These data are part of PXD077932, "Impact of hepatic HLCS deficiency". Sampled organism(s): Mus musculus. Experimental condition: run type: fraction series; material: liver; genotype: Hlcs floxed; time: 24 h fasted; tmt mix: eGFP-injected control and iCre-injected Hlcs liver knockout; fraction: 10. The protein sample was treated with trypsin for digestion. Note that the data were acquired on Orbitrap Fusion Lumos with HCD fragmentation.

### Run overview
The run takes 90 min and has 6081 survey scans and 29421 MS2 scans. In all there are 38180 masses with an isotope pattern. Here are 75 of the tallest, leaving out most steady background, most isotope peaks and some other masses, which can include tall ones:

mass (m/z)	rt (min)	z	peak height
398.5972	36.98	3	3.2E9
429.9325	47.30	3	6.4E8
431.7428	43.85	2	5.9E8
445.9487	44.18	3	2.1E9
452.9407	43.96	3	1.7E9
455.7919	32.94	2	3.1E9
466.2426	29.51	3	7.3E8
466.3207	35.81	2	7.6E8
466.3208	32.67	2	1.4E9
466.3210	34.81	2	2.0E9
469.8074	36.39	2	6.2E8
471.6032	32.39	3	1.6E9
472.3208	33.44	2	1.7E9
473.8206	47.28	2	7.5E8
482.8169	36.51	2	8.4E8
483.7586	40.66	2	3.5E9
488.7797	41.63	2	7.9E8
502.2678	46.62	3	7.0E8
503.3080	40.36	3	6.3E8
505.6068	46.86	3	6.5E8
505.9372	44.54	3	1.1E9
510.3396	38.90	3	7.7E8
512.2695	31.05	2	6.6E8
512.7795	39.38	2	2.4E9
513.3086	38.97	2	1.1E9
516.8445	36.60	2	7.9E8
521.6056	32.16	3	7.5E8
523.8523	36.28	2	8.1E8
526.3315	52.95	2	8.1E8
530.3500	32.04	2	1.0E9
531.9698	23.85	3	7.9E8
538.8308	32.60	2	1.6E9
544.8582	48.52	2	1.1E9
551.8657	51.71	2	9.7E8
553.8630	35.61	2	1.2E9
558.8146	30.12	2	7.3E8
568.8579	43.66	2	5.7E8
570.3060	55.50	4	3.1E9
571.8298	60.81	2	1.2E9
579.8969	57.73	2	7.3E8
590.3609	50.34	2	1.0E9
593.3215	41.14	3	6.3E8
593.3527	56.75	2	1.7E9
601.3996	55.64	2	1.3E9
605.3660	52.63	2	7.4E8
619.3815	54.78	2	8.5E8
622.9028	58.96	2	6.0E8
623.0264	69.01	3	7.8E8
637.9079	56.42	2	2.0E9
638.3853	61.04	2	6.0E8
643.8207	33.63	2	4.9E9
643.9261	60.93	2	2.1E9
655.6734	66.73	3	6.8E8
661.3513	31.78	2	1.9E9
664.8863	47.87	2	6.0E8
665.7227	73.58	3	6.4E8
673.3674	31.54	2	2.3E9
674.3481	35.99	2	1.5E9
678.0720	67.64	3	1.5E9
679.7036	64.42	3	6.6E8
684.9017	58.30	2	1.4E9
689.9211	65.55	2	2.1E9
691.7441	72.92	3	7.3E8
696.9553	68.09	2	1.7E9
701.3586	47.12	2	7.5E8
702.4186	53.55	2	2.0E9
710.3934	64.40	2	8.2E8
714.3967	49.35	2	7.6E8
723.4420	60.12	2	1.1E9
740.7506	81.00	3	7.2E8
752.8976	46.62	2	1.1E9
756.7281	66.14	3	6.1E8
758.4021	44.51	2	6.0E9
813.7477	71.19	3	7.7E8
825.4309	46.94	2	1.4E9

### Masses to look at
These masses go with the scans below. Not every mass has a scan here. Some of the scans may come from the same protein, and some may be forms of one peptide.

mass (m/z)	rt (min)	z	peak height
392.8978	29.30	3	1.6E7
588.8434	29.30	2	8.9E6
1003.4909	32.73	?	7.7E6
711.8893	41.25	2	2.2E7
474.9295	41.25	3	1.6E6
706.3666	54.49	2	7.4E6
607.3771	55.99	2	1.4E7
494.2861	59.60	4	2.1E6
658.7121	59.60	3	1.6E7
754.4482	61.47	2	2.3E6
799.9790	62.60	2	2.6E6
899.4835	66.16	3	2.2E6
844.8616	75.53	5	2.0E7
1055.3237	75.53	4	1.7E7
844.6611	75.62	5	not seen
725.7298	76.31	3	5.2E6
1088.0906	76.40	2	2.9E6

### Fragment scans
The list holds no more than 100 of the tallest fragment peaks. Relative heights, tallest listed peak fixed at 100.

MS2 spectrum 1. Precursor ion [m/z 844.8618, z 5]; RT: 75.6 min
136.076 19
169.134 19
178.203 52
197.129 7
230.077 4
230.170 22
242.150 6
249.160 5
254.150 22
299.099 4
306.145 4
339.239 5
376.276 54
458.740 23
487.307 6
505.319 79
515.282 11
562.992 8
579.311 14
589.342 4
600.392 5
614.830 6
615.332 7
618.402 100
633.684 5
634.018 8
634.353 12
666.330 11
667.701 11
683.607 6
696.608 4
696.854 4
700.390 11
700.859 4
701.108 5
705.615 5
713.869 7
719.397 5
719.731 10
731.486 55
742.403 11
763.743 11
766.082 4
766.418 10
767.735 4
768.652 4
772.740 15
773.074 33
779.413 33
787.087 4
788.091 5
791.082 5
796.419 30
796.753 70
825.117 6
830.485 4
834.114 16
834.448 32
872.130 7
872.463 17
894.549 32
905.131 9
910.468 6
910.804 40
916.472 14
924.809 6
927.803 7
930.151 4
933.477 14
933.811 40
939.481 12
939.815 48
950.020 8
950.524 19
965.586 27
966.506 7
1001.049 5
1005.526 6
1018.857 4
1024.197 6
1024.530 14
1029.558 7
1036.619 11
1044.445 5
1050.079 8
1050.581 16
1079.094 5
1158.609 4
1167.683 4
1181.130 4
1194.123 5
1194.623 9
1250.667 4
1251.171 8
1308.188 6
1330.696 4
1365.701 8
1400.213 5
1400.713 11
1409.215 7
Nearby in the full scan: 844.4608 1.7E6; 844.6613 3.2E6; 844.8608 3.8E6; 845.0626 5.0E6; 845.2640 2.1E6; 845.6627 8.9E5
Fragment matches: 376.28 y1 +K[+229.1629]; 505.32 y2 +E; 618.40 y3 +L; 731.49 y4 +I; 894.55 y5 +Y; 965.59 y6 +A; 1036.62 y7 +A; 666.33 b4; 779.41 b5 +L; 916.47 b6 +H; 458.74 b6^2; 1029.56 b7 +I; 515.28 b7^2; 579.31 b8^2 +Q; 614.83 b9^2 +A; 562.99 b11^3 +TK[+229.1629]; 950.02 b13^2 +PD; 633.68 b13^3; 1050.08 b15^2 +TV; 700.39 b15^3; 719.40 b16^3 +G; 1158.61 b17^2 +C[+57.0215]; 772.74 b17^3; 1194.12 b18^2 +A; 796.42 b18^3; 1250.67 b19^2 +L; 834.11 b19^3; 872.13 b20^3 +N; 910.47 b21^3 +D; 939.48 b22^3 +S; 487.31 y2-H2O; 600.39 y3-H2O; 1400.21 b22-NH3^2; 169.13 PV-CO internal; 197.13 PV internal; 230.08 ND internal; 242.15 IQ internal; 254.15 PVG internal; 306.15 AAY internal; 136.08 imm. Y; 230.17 tag ion; 615.33 b9^2 isotope; 634.02 b13^3 isotope; 634.35 b13^3 2nd isotope; 719.73 b16^3 isotope; 773.07 b17^3 isotope; 796.75 b18^3 isotope; 834.45 b19^3 isotope; 872.46 b20^3 isotope; 910.80 b21^3 isotope; 939.82 b22^3 isotope; 950.52 b13^2 isotope; 1050.58 b15^2 isotope; 1194.62 b18^2 isotope; 1251.17 b19^2 isotope; 1400.71 b22-NH3^2 isotope
Suggested sequence: [+229.1629]-ESGYLHIQATK[+229.1629]PDTVGC[+57.0215]ALNDSPVGLAAYILEK[+229.1629] picked at isotope +2
Confidence: 80%
Alternatives: [+229.1629]-ESGYLHIQATK[+229.1629]PDTVGC[+57.0215]ALN[+0.9840]DSPVGLAAYILEK[+229.1629] picked at isotope +1 (20%)

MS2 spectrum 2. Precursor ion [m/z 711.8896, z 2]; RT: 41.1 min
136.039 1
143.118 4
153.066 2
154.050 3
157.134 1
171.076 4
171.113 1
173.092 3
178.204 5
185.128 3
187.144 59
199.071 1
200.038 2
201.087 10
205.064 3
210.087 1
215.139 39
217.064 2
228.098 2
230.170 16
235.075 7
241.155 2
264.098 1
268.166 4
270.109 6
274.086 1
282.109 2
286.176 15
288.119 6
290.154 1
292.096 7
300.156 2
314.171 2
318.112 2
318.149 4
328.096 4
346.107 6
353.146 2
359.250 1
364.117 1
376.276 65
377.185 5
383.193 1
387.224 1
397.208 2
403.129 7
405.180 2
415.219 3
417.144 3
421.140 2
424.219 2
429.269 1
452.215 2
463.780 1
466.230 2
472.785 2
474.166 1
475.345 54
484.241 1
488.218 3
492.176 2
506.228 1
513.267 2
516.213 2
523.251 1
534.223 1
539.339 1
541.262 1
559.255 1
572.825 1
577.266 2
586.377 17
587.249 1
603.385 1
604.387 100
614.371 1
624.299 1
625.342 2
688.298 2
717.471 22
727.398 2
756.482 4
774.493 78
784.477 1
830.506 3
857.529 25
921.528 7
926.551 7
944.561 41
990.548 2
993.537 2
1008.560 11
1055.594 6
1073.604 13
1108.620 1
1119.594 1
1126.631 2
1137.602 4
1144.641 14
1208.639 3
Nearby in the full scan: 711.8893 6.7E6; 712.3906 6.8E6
Fragment matches: 376.28 y1 +K[+229.1629]; 475.35 y2 +V; 604.39 y3 +E; 717.47 y4 +I; 774.49 y5 +G; 921.53 y6 +M[+15.9949]; 1008.56 y7 +S; 1137.60 y8 +E; 1208.64 y9 +A; 215.14 b2 +TL; 286.18 b3 +A; 415.22 b4 +E; 359.25 y1-NH3; 586.38 y3-H2O; 756.48 y5-H2O; 857.53 y6-CH4SO; 944.56 y7-CH4SO; 990.55 y7-H2O; 1073.60 y8-CH4SO; 1119.59 y8-H2O; 1144.64 y9-CH4SO; 268.17 b3-H2O; 397.21 b4-H2O; 484.24 b5-H2O; 688.30 b7-H2O; 187.14 a2; 387.22 a4; 143.12 GI-CO internal; 157.13 LA-CO internal; 171.11 GI internal; 173.09 AE-CO internal; 185.13 LA internal; 201.09 AE internal; 205.06 M[+15.9949]G internal; 217.06 SM[+15.9949]-H2O internal; 235.08 SM[+15.9949] internal; 270.11 AES-H2O internal; 274.09 SM[+15.9949]G-H2O internal; 288.12 AES internal; 292.10 SM[+15.9949]G internal; 300.16 GIE internal; 314.17 LAE internal; 318.15 M[+15.9949]GI internal; 346.11 ESM[+15.9949]-H2O internal; 364.12 ESM[+15.9949] internal; 405.18 SM[+15.9949]GI internal; 421.14 ESM[+15.9949]G internal; 230.17 tag ion
Suggested sequence: TLAESM[+15.9949]GIEVK[+229.1629]
Confidence: 99%
Alternatives: -

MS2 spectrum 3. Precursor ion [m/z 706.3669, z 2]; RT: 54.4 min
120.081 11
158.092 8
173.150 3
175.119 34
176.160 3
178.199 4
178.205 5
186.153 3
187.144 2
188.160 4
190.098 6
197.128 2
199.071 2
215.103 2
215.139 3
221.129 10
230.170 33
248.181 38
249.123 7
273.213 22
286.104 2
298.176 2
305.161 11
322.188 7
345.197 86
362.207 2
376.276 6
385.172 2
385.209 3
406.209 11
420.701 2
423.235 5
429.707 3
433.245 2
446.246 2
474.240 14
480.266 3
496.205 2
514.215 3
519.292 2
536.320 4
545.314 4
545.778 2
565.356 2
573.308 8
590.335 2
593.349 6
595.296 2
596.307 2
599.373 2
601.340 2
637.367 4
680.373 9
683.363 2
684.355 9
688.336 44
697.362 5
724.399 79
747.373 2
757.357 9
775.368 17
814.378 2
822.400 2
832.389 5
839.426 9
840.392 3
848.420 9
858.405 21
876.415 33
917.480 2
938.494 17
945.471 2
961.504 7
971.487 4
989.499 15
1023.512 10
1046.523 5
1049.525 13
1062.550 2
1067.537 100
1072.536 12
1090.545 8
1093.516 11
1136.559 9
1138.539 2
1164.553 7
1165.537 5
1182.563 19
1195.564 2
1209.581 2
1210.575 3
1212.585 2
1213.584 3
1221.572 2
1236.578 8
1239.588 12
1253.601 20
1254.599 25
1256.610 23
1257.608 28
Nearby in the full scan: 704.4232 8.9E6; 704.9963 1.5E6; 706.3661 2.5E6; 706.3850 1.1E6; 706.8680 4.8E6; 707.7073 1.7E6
Fragment matches: 175.12 y1 +R; 322.19 y2 +F; 423.24 y3 +T; 536.32 y4 +L; 637.37 y5 +T; 724.40 y6 +S; 839.43 y7 +D; 938.49 y8 +V; 1067.54 y9 +E; 345.20 b1 +[+229.1629]-N[+0.9840]; 474.24 b2 +E; 573.31 b3 +V; 688.34 b4 +D; 775.37 b5 +S; 876.42 b6 +T; 989.50 b7 +L; 1090.55 b8 +T; 158.09 y1-NH3; 305.16 y2-NH3; 406.21 y3-NH3; 519.29 y4-NH3; 822.40 y7-NH3; 1049.53 y9-H2O; 757.36 b5-H2O; 858.41 b6-H2O; 971.49 b7-H2O; 1072.54 b8-H2O; 446.25 a2; 545.31 a3; 747.37 a5; 848.42 a6; 961.50 a7; 1062.55 a8; 697.36 p-H2O^2; 187.14 TL-CO internal; 197.13 TL-H2O internal; 215.10 VD internal; 215.14 TL internal; 221.13 TF-CO internal; 249.12 TF internal; 362.21 LTF internal; 120.08 imm. F; 230.17 tag ion
Suggested sequence: [+229.1629]-N[+0.9840]EVDSTLTFR
Confidence: 99%
Alternatives: -

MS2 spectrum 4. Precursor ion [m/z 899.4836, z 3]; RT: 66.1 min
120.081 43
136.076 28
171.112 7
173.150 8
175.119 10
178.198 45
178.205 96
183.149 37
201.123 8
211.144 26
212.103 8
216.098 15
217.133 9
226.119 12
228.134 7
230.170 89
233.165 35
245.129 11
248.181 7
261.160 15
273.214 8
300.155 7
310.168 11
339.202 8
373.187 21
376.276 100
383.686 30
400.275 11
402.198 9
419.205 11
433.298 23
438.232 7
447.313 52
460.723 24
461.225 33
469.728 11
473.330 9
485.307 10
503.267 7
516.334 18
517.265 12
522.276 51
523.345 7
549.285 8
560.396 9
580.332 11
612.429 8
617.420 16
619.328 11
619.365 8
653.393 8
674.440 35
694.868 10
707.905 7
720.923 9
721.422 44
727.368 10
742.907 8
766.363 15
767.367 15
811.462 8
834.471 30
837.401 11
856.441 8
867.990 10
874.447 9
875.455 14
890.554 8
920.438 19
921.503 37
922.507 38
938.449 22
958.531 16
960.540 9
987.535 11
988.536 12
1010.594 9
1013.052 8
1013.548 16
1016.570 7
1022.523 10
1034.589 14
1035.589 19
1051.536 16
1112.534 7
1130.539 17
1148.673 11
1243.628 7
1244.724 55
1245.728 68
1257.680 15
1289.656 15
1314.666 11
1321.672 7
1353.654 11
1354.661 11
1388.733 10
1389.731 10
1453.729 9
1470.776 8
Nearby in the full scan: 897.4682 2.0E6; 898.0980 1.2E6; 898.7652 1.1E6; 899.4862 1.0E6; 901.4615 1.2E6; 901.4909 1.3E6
Fragment matches: 376.28 y1 +K[+229.1629]; 447.31 y2 +A; 560.40 y3 +L; 617.42 y4 +G; 674.44 y5 +G; 834.47 y6 +C[+57.0215]; 921.50 y7 +S; 1034.59 y8 +L; 1244.72 y10 +PI; 522.28 b2 +[+229.1629]-YE; 619.33 b3 +P; 766.36 b4 +M[+15.9949]; 837.40 b5 +A; 938.45 b6 +T; 1051.54 b7 +L; 1353.65 b10 +STN; 1016.57 y8-H2O; 874.45 b6-CH4SO; 920.44 b6-H2O; 987.54 b7-CH4SO; 1289.66 b10-CH4SO; 1388.73 b11-CH4SO; 228.13 GGL internal; 402.20 STNV internal; 136.08 imm. Y; 230.17 tag ion; 767.37 b4 isotope; 922.51 y7 isotope; 988.54 b7-CH4SO isotope; 1245.73 y10 isotope; 1354.66 b10 isotope; 1389.73 b11-CH4SO isotope
Suggested sequence: [+229.1629]-YEPM[+15.9949]ATLSTNVPILSC[+57.0215]GGLAK[+229.1629]
Confidence: 99%
Alternatives: -

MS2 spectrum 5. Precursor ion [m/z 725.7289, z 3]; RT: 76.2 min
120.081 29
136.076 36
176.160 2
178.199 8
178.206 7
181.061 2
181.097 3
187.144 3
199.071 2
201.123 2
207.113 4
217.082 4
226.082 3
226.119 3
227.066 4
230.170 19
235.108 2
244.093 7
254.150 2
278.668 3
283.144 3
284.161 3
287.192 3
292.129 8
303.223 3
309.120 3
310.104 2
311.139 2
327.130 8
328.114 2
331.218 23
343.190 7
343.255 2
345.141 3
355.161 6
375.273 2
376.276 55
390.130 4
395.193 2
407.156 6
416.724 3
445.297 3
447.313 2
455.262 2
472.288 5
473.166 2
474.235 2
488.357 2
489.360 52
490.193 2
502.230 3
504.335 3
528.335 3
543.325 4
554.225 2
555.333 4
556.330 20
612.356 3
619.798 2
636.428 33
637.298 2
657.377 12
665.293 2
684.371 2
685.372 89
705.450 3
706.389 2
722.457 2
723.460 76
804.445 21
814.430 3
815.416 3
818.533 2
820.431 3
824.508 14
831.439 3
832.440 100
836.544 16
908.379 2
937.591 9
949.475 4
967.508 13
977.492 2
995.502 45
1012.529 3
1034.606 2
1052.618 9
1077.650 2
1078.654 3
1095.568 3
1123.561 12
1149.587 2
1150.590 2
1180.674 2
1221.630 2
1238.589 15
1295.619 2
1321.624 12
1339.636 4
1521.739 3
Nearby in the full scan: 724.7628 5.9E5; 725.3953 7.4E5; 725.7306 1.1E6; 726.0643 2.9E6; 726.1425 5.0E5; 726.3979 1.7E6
Fragment matches: 376.28 y1 +K[+229.1629]; 489.36 y2 +L; 636.43 y3 +F; 723.46 y4 +S; 836.54 y5 +L; 937.59 y6 +T; 1052.62 y7 +D; 1180.67 y8 +Q; 331.22 b1 +[+229.1629]-T; 556.33 b3 +PQ; 685.37 b4 +E; 832.44 b5 +F; 995.50 b6 +Y; 1123.56 b7 +Q; 1238.59 b8 +D; 1339.64 b9 +T; 705.45 y4-H2O; 818.53 y5-H2O; 1034.61 y7-H2O; 814.43 b5-H2O; 815.42 b5-NH3; 977.49 b6-H2O; 1321.62 b9-H2O; 1521.74 b11-H2O; 303.22 a1; 528.34 a3; 657.38 a4; 804.45 a5; 967.51 a6; 1095.57 a7; 199.07 DT-H2O internal; 201.12 LS internal; 207.11 SF-CO internal; 217.08 DT internal; 226.12 PQ internal; 235.11 SF internal; 244.09 QD internal; 283.14 FY-CO internal; 292.13 YQ internal; 311.14 FY internal; 327.13 QDT-H2O internal; 345.14 QDT internal; 355.16 PQE internal; 407.16 YQD internal; 502.23 PQEF internal; 554.23 FYQD internal; 665.29 PQEFY internal; 120.08 imm. F; 136.08 imm. Y; 230.17 tag ion
Suggested sequence: [+229.1629]-TPQEFYQDTLSFLK[+229.1629]
Confidence: 99%
Alternatives: -

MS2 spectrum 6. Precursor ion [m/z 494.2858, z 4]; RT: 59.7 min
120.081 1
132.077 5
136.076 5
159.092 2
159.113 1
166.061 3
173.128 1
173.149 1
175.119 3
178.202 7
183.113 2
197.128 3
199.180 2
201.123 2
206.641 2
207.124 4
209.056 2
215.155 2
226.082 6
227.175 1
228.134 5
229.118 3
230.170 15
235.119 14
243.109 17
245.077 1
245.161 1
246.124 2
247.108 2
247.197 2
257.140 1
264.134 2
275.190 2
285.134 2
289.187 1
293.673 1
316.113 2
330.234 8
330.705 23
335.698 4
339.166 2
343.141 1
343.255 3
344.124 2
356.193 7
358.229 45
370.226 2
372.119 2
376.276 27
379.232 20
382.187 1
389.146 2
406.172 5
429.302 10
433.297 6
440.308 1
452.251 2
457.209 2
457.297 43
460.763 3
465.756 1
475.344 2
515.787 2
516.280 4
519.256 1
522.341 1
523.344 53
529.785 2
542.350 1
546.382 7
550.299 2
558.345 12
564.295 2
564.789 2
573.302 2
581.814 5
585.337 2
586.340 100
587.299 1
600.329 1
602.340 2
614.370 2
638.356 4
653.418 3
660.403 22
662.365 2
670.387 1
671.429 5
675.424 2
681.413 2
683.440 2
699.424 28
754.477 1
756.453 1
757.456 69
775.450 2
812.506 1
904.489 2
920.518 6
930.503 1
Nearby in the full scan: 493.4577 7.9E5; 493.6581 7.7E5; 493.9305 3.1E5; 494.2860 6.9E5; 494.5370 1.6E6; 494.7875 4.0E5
Fragment matches: 376.28 y1 +K[+229.1629]; 523.34 y2 +F; 660.40 y3 +H; 330.71 y3^2; 757.46 y4 +P; 379.23 y4^2; 920.52 y5 +Y; 460.76 y5^2; 581.81 y7^2 +NQ; 638.36 y8^2 +L; 358.23 b1 +[+229.1629]-Q; 457.30 b2 +V; 586.34 b3 +E; 699.42 b4 +I; 812.51 b5 +L; 452.25 y5-NH3^2; 516.28 y6-NH3^2; 573.30 y7-NH3^2; 681.41 b4-H2O; 330.23 a1; 429.30 a2; 558.35 a3; 671.43 a4; 199.18 IL-CO internal; 201.12 VE-CO internal; 207.12 PH-CO internal; 227.18 IL internal; 228.13 LN internal; 229.12 VE internal; 235.12 PH internal; 243.11 NQ internal; 257.14 HF-CO internal; 285.13 HF internal; 356.19 LNQ internal; 382.19 PHF internal; 406.17 NQY internal; 519.26 LNQY internal; 120.08 imm. F; 136.08 imm. Y; 230.17 tag ion
Suggested sequence: [+229.1629]-QVEILNQYPHFK[+229.1629]
Confidence: 99%
Alternatives: -

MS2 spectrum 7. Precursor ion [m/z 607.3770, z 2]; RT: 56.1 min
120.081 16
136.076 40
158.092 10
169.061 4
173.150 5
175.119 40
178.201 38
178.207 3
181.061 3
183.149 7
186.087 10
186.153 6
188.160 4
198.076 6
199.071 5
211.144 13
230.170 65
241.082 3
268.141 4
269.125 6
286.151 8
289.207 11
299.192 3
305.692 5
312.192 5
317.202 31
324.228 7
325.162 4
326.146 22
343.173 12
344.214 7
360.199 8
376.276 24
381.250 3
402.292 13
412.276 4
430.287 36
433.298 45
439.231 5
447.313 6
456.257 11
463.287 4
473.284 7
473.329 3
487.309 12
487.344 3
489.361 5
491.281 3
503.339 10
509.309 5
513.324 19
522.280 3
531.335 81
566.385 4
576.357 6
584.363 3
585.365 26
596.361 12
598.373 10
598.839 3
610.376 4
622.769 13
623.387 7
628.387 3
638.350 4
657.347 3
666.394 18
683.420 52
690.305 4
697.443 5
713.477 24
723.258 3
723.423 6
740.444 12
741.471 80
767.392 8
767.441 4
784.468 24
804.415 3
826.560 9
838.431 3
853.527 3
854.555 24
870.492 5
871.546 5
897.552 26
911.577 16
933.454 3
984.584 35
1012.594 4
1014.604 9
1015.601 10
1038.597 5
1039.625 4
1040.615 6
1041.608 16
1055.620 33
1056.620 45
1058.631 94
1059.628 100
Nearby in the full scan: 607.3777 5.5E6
Fragment matches: 175.12 y1 +R; 360.20 y3 +GQ; 473.28 y4 +L; 683.42 y6 +PL; 784.47 y7 +T; 897.55 y8 +L; 317.20 b1 +[+229.1629]-S; 430.29 b2 +L; 531.34 b3 +T; 628.39 b4 +P; 741.47 b5 +L; 854.56 b6 +L; 911.58 b7 +G; 158.09 y1-NH3; 286.15 y2-NH3; 343.17 y3-NH3; 456.26 y4-NH3; 666.39 y6-NH3; 767.44 y7-NH3; 412.28 b2-H2O; 513.32 b3-H2O; 610.38 b4-H2O; 289.21 a1; 402.29 a2; 503.34 a3; 713.48 a5; 826.56 a6; 598.37 p-H2O^2; 312.19 LTP internal; 324.23 PLL internal; 381.25 PLLG internal; 509.31 PLLGQ internal; 230.17 tag ion
Suggested sequence: [+229.1629]-SLTPLLGQR
Confidence: 99%
Alternatives: -

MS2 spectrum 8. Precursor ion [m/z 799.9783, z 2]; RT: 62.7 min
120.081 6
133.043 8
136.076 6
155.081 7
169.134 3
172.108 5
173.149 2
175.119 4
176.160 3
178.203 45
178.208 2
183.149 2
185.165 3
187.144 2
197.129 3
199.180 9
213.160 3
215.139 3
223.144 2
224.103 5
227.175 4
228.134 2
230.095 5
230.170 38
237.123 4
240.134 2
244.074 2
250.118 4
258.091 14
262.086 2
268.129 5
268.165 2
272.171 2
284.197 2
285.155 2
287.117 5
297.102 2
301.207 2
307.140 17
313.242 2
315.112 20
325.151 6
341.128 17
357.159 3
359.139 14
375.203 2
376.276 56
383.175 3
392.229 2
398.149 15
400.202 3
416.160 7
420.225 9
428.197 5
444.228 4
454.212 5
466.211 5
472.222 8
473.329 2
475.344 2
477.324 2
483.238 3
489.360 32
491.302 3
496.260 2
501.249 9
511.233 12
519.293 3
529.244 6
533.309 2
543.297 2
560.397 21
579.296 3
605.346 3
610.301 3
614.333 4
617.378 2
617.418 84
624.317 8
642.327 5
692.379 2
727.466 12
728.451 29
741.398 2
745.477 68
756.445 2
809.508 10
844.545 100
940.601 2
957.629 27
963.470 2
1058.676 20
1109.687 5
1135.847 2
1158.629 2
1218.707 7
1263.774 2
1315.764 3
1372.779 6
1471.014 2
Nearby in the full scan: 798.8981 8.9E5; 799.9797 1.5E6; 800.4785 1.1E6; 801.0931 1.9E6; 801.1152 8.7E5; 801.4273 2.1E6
Fragment matches: 376.28 y1 +K[+229.1629]; 489.36 y2 +L; 560.40 y3 +A; 617.42 y4 +G; 745.48 y5 +Q; 844.55 y6 +V; 957.63 y7 +I; 1058.68 y8 +T; 1218.71 y9 +C[+57.0215]; 1315.76 y10 +P; 1372.78 y11 +G; 227.18 b2 +IL; 284.20 b3 +G; 642.33 b6 +PC[+57.0215]T; 728.45 y5-NH3; 940.60 y7-NH3; 624.32 b6-H2O; 199.18 a2; 614.33 a6; 155.08 GP internal; 185.17 IV-CO internal; 187.14 TI-CO internal; 197.13 TI-H2O internal; 213.16 IV internal; 215.14 TI internal; 228.13 VQ internal; 230.10 PC[+57.0215]-CO internal; 244.07 C[+57.0215]T-H2O internal; 258.09 PC[+57.0215] internal; 262.09 C[+57.0215]T internal; 268.17 LGP internal; 285.16 VQG internal; 315.11 GPC[+57.0215] internal; 341.13 PC[+57.0215]T-H2O internal; 359.14 PC[+57.0215]T internal; 416.16 GPC[+57.0215]T internal; 428.20 LGPC[+57.0215] internal; 472.22 PC[+57.0215]TI internal; 133.04 imm. C(cam); 230.17 tag ion
Suggested sequence: ILGPC[+57.0215]TIVQGALK[+229.1629]
Confidence: 99%
Alternatives: -

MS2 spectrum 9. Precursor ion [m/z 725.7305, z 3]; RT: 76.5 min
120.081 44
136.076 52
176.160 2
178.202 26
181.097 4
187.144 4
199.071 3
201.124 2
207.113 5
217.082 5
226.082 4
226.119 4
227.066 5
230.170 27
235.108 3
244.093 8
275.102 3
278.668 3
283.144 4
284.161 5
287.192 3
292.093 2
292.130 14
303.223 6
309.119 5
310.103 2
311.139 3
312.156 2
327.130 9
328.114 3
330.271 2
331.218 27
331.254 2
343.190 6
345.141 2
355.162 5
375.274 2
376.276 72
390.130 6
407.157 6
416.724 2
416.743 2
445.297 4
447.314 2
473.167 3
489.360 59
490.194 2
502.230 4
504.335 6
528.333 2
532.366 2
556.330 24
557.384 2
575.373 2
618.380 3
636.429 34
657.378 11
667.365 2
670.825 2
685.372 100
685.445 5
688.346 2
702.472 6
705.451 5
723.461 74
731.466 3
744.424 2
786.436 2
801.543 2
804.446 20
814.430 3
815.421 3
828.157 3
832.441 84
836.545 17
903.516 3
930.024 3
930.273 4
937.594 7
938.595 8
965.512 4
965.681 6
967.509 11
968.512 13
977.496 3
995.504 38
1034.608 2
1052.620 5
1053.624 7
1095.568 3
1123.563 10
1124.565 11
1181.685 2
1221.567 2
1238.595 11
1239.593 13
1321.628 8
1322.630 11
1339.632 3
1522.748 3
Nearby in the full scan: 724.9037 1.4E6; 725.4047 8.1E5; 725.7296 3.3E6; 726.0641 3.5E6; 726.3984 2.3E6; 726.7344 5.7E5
Same precursor as scan 5 and at about the same time. Shared peaks include that scan's b9, y1, y2, y3, y4, y5, y6 and y7.
Fragment matches: 376.28 y1 +K[+229.1629]; 489.36 y2 +L; 636.43 y3 +F; 723.46 y4 +S; 836.55 y5 +L; 937.59 y6 +T; 1052.62 y7 +D; 331.22 b1 +[+229.1629]-T; 556.33 b3 +PQ; 685.37 b4 +E; 832.44 b5 +F; 995.50 b6 +Y; 1123.56 b7 +Q; 1238.60 b8 +D; 1339.63 b9 +T; 705.45 y4-H2O; 1034.61 y7-H2O; 667.37 b4-H2O; 814.43 b5-H2O; 815.42 b5-NH3; 977.50 b6-H2O; 1221.57 b8-NH3; 1321.63 b9-H2O; 303.22 a1; 528.33 a3; 657.38 a4; 804.45 a5; 967.51 a6; 1095.57 a7; 199.07 DT-H2O internal; 201.12 LS internal; 207.11 SF-CO internal; 217.08 DT internal; 226.12 PQ internal; 235.11 SF internal; 244.09 QD internal; 283.14 FY-CO internal; 292.13 YQ internal; 311.14 FY internal; 327.13 QDT-H2O internal; 345.14 QDT internal; 355.16 PQE internal; 407.16 YQD internal; 502.23 PQEF internal; 120.08 imm. F; 136.08 imm. Y; 230.17 tag ion; 938.60 y6 isotope; 968.51 a6 isotope; 1053.62 y7 isotope; 1124.57 b7 isotope; 1239.59 b8 isotope; 1322.63 b9-H2O isotope
Suggested sequence: [+229.1629]-TPQEFYQDTLSFLK[+229.1629]
Confidence: 99%
Alternatives: -

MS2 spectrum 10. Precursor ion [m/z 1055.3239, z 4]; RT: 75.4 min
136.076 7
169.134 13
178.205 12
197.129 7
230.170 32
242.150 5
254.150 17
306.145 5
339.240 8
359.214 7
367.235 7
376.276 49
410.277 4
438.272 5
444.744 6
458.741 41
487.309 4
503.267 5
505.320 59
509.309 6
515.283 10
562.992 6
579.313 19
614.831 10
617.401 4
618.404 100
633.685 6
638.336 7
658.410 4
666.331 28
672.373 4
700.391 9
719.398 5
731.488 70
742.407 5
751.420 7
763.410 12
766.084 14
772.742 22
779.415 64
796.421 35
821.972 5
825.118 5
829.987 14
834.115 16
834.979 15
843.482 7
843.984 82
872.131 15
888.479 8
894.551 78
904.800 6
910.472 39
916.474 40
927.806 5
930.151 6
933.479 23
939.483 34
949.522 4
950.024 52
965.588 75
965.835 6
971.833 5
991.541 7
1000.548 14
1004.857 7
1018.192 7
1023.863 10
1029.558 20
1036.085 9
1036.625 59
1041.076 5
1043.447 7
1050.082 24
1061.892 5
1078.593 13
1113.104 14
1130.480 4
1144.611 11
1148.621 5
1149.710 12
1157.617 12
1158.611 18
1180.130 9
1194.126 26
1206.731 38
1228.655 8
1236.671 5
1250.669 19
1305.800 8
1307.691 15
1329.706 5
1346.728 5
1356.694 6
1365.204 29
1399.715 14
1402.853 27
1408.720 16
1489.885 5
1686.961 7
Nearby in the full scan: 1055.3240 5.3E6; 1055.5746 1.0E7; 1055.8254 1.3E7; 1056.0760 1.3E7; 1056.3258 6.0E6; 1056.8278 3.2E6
Fragment matches: 376.28 y1 +K[+229.1629]; 505.32 y2 +E; 618.40 y3 +L; 731.49 y4 +I; 894.55 y5 +Y; 965.59 y6 +A; 1036.63 y7 +A; 1149.71 y8 +L; 1206.73 y9 +G; 1305.80 y10 +V; 1402.85 y11 +P; 1489.89 y12 +S; 359.21 b1 +[+229.1629]-E; 503.27 b3 +SG; 666.33 b4 +Y; 779.42 b5 +L; 916.47 b6 +H; 458.74 b6^2; 1029.56 b7 +I; 515.28 b7^2; 1157.62 b8 +Q; 579.31 b8^2; 1228.66 b9 +A; 614.83 b9^2; 1329.71 b10 +T; 1686.96 b11 +K[+229.1629]; 843.98 b11^2; 562.99 b11^3; 950.02 b13^2 +PD; 633.69 b13^3; 1000.55 b14^2 +T; 1050.08 b15^2 +V; 700.39 b15^3; 1078.59 b16^2 +G; 719.40 b16^3; 1158.61 b17^2 +C[+57.0215]; 772.74 b17^3; 1194.13 b18^2 +A; 796.42 b18^3; 1250.67 b19^2 +L; 834.12 b19^3; 1307.69 b20^2 +N; 872.13 b20^3; 1365.20 b21^2 +D; 910.47 b21^3; 1408.72 b22^2 +S; 939.48 b22^3; 971.83 b23^3 +P; 1004.86 b24^3 +V; 1023.86 b25^3 +G; 487.31 y2-H2O; 834.98 b11-H2O^2; 991.54 b14-H2O^2; 1041.08 b15-H2O^2; 1356.69 b21-NH3^2; 1399.72 b22-H2O^2; 638.34 a4; 751.42 a5; 888.48 a6; 169.13 PV-CO internal; 197.13 PV internal; 242.15 IQ internal; 254.15 PVG internal; 306.15 AAY internal; 367.24 PVGL internal; 438.27 PVGLA internal; 509.31 PVGLAA internal; 658.41 QATK[+229.1629] internal; 136.08 imm. Y; 230.17 tag ion
Suggested sequence: [+229.1629]-ESGYLHIQATK[+229.1629]PDTVGC[+57.0215]ALNDSPVGLAAYILEK[+229.1629]
Confidence: 99%
Alternatives: -

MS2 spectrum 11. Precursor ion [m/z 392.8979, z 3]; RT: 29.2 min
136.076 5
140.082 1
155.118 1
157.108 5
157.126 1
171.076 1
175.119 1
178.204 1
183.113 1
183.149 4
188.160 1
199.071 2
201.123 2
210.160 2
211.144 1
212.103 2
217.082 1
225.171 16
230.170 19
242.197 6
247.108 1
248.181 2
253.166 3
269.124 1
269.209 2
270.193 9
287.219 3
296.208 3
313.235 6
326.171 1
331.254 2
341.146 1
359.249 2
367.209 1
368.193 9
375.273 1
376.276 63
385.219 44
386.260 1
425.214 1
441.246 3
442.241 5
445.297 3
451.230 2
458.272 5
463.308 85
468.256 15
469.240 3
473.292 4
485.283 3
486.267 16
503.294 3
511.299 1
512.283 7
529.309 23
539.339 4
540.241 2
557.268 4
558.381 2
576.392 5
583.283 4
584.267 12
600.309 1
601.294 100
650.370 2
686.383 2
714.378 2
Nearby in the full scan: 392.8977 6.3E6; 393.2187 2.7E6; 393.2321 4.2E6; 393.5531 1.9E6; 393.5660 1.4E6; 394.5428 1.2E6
Fragment matches: 376.28 y1 +K[+229.1629]; 463.31 y2 +S; 576.39 y3 +L; 270.19 b2 +RI; 385.22 b3 +D; 486.27 b4 +T; 601.29 b5 +D; 714.38 b6 +L; 359.25 y1-NH3; 445.30 y2-H2O; 558.38 y3-H2O; 253.17 b2-NH3; 367.21 b3-H2O; 368.19 b3-NH3; 468.26 b4-H2O; 469.24 b4-NH3; 583.28 b5-H2O; 584.27 b5-NH3; 242.20 a2; 458.27 a4; 686.38 a6; 183.11 LS-H2O internal; 199.07 DT-H2O internal; 201.12 LS internal; 217.08 DT internal; 230.17 tag ion
Suggested sequence: RIDTDLSK[+229.1629]
Confidence: 99%
Alternatives: -

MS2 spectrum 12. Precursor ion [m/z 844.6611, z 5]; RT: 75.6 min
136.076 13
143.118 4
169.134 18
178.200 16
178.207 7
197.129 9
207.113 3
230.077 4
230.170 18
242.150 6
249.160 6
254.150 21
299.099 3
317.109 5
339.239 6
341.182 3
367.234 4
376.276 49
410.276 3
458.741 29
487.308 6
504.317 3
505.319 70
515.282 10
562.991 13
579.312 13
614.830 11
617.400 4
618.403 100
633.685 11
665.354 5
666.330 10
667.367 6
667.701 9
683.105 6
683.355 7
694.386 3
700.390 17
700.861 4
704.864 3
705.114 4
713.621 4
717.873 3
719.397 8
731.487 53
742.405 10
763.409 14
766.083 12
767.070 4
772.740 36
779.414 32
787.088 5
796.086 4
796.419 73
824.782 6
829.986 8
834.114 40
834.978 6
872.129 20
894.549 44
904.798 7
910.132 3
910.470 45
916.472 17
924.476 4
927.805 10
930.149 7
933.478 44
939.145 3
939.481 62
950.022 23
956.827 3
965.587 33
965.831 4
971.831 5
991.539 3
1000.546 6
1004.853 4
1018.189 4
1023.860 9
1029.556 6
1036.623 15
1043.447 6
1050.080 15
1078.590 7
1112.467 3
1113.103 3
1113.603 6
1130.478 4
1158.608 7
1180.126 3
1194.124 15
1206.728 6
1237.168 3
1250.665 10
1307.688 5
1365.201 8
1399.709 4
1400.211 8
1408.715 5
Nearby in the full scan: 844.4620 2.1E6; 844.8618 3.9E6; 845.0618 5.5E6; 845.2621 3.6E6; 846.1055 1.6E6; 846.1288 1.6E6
Fragment matches: 376.28 y1 +K[+229.1629]; 505.32 y2 +E; 618.40 y3 +L; 731.49 y4 +I; 894.55 y5 +Y; 965.59 y6 +A; 1036.62 y7 +A; 1206.73 y9 +GL; 666.33 b4; 779.41 b5 +L; 916.47 b6 +H; 458.74 b6^2; 1029.56 b7 +I; 515.28 b7^2; 579.31 b8^2 +Q; 614.83 b9^2 +A; 665.35 b10^2 +T; 562.99 b11^3 +K[+229.1629]; 950.02 b13^2 +PD; 633.69 b13^3; 1000.55 b14^2 +T; 667.37 b14^3; 1050.08 b15^2 +V; 700.39 b15^3; 1078.59 b16^2 +G; 719.40 b16^3; 1158.61 b17^2 +C[+57.0215]; 772.74 b17^3; 1194.12 b18^2 +A; 796.42 b18^3; 1250.67 b19^2 +L; 834.11 b19^3; 1307.69 b20^2 +N; 872.13 b20^3; 1365.20 b21^2 +D; 910.47 b21^3; 1408.72 b22^2 +S; 939.48 b22^3; 971.83 b23^3 +P; 1004.85 b24^3 +V; 1023.86 b25^3 +G; 487.31 y2-H2O; 834.98 b11-H2O^2; 991.54 b14-H2O^2; 1399.71 b22-H2O^2; 1400.21 b22-NH3^2; 169.13 PV-CO internal; 197.13 PV internal; 230.08 ND internal; 242.15 IQ internal; 254.15 PVG internal; 299.10 NDS-H2O internal; 317.11 NDS internal; 341.18 SPVG internal; 367.23 PVGL internal; 136.08 imm. Y; 230.17 tag ion; 667.70 b14^3 isotope
Suggested sequence: [+229.1629]-ESGYLHIQATK[+229.1629]PDTVGC[+57.0215]ALNDSPVGLAAYILEK[+229.1629] picked at isotope +1
Confidence: 99%
Alternatives: -

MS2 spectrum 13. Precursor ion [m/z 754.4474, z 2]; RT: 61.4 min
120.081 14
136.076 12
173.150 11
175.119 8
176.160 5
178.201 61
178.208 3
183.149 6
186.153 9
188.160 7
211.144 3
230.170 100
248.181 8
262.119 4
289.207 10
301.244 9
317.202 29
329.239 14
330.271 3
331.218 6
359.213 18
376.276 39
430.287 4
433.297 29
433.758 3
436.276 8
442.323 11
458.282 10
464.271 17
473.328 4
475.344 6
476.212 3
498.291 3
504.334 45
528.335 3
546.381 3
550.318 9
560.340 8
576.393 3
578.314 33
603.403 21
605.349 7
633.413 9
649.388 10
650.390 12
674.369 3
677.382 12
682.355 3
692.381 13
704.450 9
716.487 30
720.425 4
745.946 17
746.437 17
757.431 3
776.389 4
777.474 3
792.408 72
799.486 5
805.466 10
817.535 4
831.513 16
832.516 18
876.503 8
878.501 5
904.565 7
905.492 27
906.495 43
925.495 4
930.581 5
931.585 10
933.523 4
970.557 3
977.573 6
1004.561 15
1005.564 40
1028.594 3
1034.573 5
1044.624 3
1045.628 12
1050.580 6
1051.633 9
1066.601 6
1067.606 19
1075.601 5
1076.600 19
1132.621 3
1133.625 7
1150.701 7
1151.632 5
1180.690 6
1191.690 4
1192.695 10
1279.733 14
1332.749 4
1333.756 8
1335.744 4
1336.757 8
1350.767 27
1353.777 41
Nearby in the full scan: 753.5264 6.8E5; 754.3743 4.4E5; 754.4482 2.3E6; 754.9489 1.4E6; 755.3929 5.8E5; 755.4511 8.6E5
Fragment matches: 376.28 y1 +K[+229.1629]; 433.30 y2 +G; 504.33 y3 +A; 603.40 y4 +V; 716.49 y5 +L; 831.51 y6 +D; 930.58 y7 +V; 1044.62 y8 +N; 1191.69 y9 +F; 317.20 b1 +[+229.1629]-S; 464.27 b2 +F; 578.31 b3 +N; 677.38 b4 +V; 792.41 b5 +D; 905.49 b6 +L; 1004.56 b7 +V; 1075.60 b8 +A; 1132.62 b9 +G; 289.21 a1; 436.28 a2; 550.32 a3; 649.39 a4; 476.21 FNVD internal; 120.08 imm. F; 230.17 tag ion
Suggested sequence: [+229.1629]-SFNVDLVAGK[+229.1629]
Confidence: 99%
Alternatives: -

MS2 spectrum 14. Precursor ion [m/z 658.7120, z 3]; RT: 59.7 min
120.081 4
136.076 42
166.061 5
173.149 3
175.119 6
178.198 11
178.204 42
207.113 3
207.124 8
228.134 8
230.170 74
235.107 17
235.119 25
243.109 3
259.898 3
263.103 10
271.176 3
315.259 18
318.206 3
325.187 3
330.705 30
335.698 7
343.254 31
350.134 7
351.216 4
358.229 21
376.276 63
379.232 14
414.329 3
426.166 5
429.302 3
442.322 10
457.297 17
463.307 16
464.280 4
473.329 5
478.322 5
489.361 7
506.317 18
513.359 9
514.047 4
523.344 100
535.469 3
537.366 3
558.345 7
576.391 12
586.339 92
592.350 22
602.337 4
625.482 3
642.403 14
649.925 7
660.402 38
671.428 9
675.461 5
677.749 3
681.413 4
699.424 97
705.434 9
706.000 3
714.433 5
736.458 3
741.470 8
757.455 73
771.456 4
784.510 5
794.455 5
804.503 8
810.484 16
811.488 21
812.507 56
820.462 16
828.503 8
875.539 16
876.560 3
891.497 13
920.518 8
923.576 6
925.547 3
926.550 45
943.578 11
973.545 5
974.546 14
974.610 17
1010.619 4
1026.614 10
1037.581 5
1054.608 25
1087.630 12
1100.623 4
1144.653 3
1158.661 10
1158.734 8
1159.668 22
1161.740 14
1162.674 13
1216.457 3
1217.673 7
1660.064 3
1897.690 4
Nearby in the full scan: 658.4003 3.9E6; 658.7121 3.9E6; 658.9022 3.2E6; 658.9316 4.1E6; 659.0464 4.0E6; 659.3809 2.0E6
The same neutral mass as scan 6, at another charge and at about the same time. Recurring here: scan 6's b5, y1, y2, y3, y3^2, y4, y4^2 and y5.
Fragment matches: 376.28 y1 +K[+229.1629]; 523.34 y2 +F; 660.40 y3 +H; 330.71 y3^2; 757.46 y4 +P; 379.23 y4^2; 920.52 y5 +Y; 358.23 b1 +[+229.1629]-Q; 457.30 b2 +V; 586.34 b3 +E; 699.42 b4 +I; 812.51 b5 +L; 926.55 b6 +N; 1054.61 b7 +Q; 1217.67 b8 +Y; 506.32 y2-NH3; 681.41 b4-H2O; 1037.58 b7-NH3; 429.30 a2; 558.35 a3; 671.43 a4; 784.51 a5; 1026.61 a7; 207.12 PH-CO internal; 228.13 LN internal; 235.12 PH internal; 243.11 NQ internal; 120.08 imm. F; 136.08 imm. Y; 230.17 tag ion
Suggested sequence: [+229.1629]-QVEILNQYPHFK[+229.1629]
Confidence: 99%
Alternatives: -
Further peaks fit a co-eluting peptide: [+229.1629]-LVAEVSLK[+229.1629]/2 at m/z 658.93, with 442.32 b2; 489.36 y2; 513.36 b3; 576.39 y3; 642.40 b4; 675.46 y4; 741.47 b5; 804.50 y5; 828.50 b6; 875.54 y6; 974.61 y7

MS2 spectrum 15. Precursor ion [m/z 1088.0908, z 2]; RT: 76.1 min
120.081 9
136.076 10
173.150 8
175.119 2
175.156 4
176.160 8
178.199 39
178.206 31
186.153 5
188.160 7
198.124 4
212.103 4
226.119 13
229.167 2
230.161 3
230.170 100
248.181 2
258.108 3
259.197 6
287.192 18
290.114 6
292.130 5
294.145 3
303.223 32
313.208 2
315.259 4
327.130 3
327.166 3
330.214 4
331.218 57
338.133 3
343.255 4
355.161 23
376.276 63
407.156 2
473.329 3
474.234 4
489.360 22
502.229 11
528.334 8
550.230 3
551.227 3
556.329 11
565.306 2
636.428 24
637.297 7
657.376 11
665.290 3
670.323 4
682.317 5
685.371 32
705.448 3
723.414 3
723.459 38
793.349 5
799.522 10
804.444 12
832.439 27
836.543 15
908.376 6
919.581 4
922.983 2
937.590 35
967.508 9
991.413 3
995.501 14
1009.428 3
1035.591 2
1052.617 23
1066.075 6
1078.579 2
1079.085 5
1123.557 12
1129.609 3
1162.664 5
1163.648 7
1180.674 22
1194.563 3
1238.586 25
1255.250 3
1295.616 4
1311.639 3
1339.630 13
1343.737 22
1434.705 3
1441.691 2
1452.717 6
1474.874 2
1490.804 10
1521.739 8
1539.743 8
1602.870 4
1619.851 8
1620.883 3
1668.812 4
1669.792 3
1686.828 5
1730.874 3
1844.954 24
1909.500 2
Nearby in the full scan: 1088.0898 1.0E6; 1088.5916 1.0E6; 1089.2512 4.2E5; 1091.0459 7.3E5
Same neutral mass as scan 5, at another charge and at about the same time. Recurring here: that scan's y1, y2, y3, y4, y5, y6, y7 and y8.
Fragment matches: 376.28 y1 +K[+229.1629]; 489.36 y2 +L; 636.43 y3 +F; 723.46 y4 +S; 836.54 y5 +L; 937.59 y6 +T; 1052.62 y7 +D; 1180.67 y8 +Q; 1343.74 y9 +Y; 1490.80 y10 +F; 1619.85 y11 +E; 1844.95 y13 +PQ; 922.98 y13^2; 331.22 b1 +[+229.1629]-T; 556.33 b3 +PQ; 685.37 b4 +E; 832.44 b5 +F; 995.50 b6 +Y; 1123.56 b7 +Q; 1238.59 b8 +D; 1339.63 b9 +T; 1452.72 b10 +L; 1539.74 b11 +S; 1686.83 b12 +F; 705.45 y4-H2O; 919.58 y6-H2O; 1035.59 y7-NH3; 1162.66 y8-H2O; 1163.65 y8-NH3; 1730.87 y12-NH3; 1434.71 b10-H2O; 1521.74 b11-H2O; 1668.81 b12-H2O; 1669.79 b12-NH3; 303.22 a1; 528.33 a3; 657.38 a4; 804.44 a5; 967.51 a6; 1311.64 a9; 1079.09 p-H2O^2; 198.12 PQ-CO internal; 226.12 PQ internal; 258.11 QE internal; 292.13 YQ internal; 355.16 PQE internal; 407.16 YQD internal; 502.23 PQEF internal; 665.29 PQEFY internal; 793.35 PQEFYQ internal; 120.08 imm. F; 136.08 imm. Y; 230.17 tag ion
Suggested sequence: [+229.1629]-TPQEFYQDTLSFLK[+229.1629]
Confidence: 99%
Alternatives: -

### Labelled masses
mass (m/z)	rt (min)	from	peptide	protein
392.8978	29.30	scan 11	RIDTDLSK[+229.1629]	Sdhb
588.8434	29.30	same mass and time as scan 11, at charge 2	RIDTDLSK[+229.1629]	Sdhb
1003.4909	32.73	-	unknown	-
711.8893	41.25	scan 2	TLAESM[+15.9949]GIEVK[+229.1629]	Tat
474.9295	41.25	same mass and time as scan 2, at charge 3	TLAESM[+15.9949]GIEVK[+229.1629]	Tat
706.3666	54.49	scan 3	[+229.1629]-N[+0.9840]EVDSTLTFR	Sdhb
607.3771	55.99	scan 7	[+229.1629]-SLTPLLGQR	Ephx1
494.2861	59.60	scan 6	[+229.1629]-QVEILNQYPHFK[+229.1629]	Ephx1
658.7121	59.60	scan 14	[+229.1629]-QVEILNQYPHFK[+229.1629]	Ephx1
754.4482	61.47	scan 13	[+229.1629]-SFNVDLVAGK[+229.1629]	Lgals8
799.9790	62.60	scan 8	ILGPC[+57.0215]TIVQGALK[+229.1629]	Tat
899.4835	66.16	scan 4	[+229.1629]-YEPM[+15.9949]ATLSTNVPILSC[+57.0215]GGLAK[+229.1629]	Tat
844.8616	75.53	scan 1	[+229.1629]-ESGYLHIQATK[+229.1629]PDTVGC[+57.0215]ALNDSPVGLAAYILEK[+229.1629] picked at isotope +2 (uncertain)	Ephx1
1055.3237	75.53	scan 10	[+229.1629]-ESGYLHIQATK[+229.1629]PDTVGC[+57.0215]ALNDSPVGLAAYILEK[+229.1629]	Ephx1
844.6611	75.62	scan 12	[+229.1629]-ESGYLHIQATK[+229.1629]PDTVGC[+57.0215]ALNDSPVGLAAYILEK[+229.1629] picked at isotope +1	Ephx1
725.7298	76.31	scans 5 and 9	[+229.1629]-TPQEFYQDTLSFLK[+229.1629]	Tat
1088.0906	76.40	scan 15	[+229.1629]-TPQEFYQDTLSFLK[+229.1629]	Tat

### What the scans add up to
- Scans 1, 6, 7, 10, 12 and 14: 3 peptides of Epoxide hydrolase 1 (Ephx1, Q9D379). These scans cover residues 106-117, 259-267 and 296-328 of its 455 residues.
- Scans 2, 4, 5, 8, 9 and 15: 4 peptides of Tyrosine aminotransferase (Tat, Q8QZR1). These scans cover residues 174-184, 260-280, 316-328 and 334-347 of its 454 residues.
- Scans 3 and 11: 2 peptides of Succinate dehydrogenase [ubiquinone] iron-sulfur subunit, mitochondrial (Sdhb, Q9CQA3). These scans cover residues 83-92 and 118-125 of its 282 residues.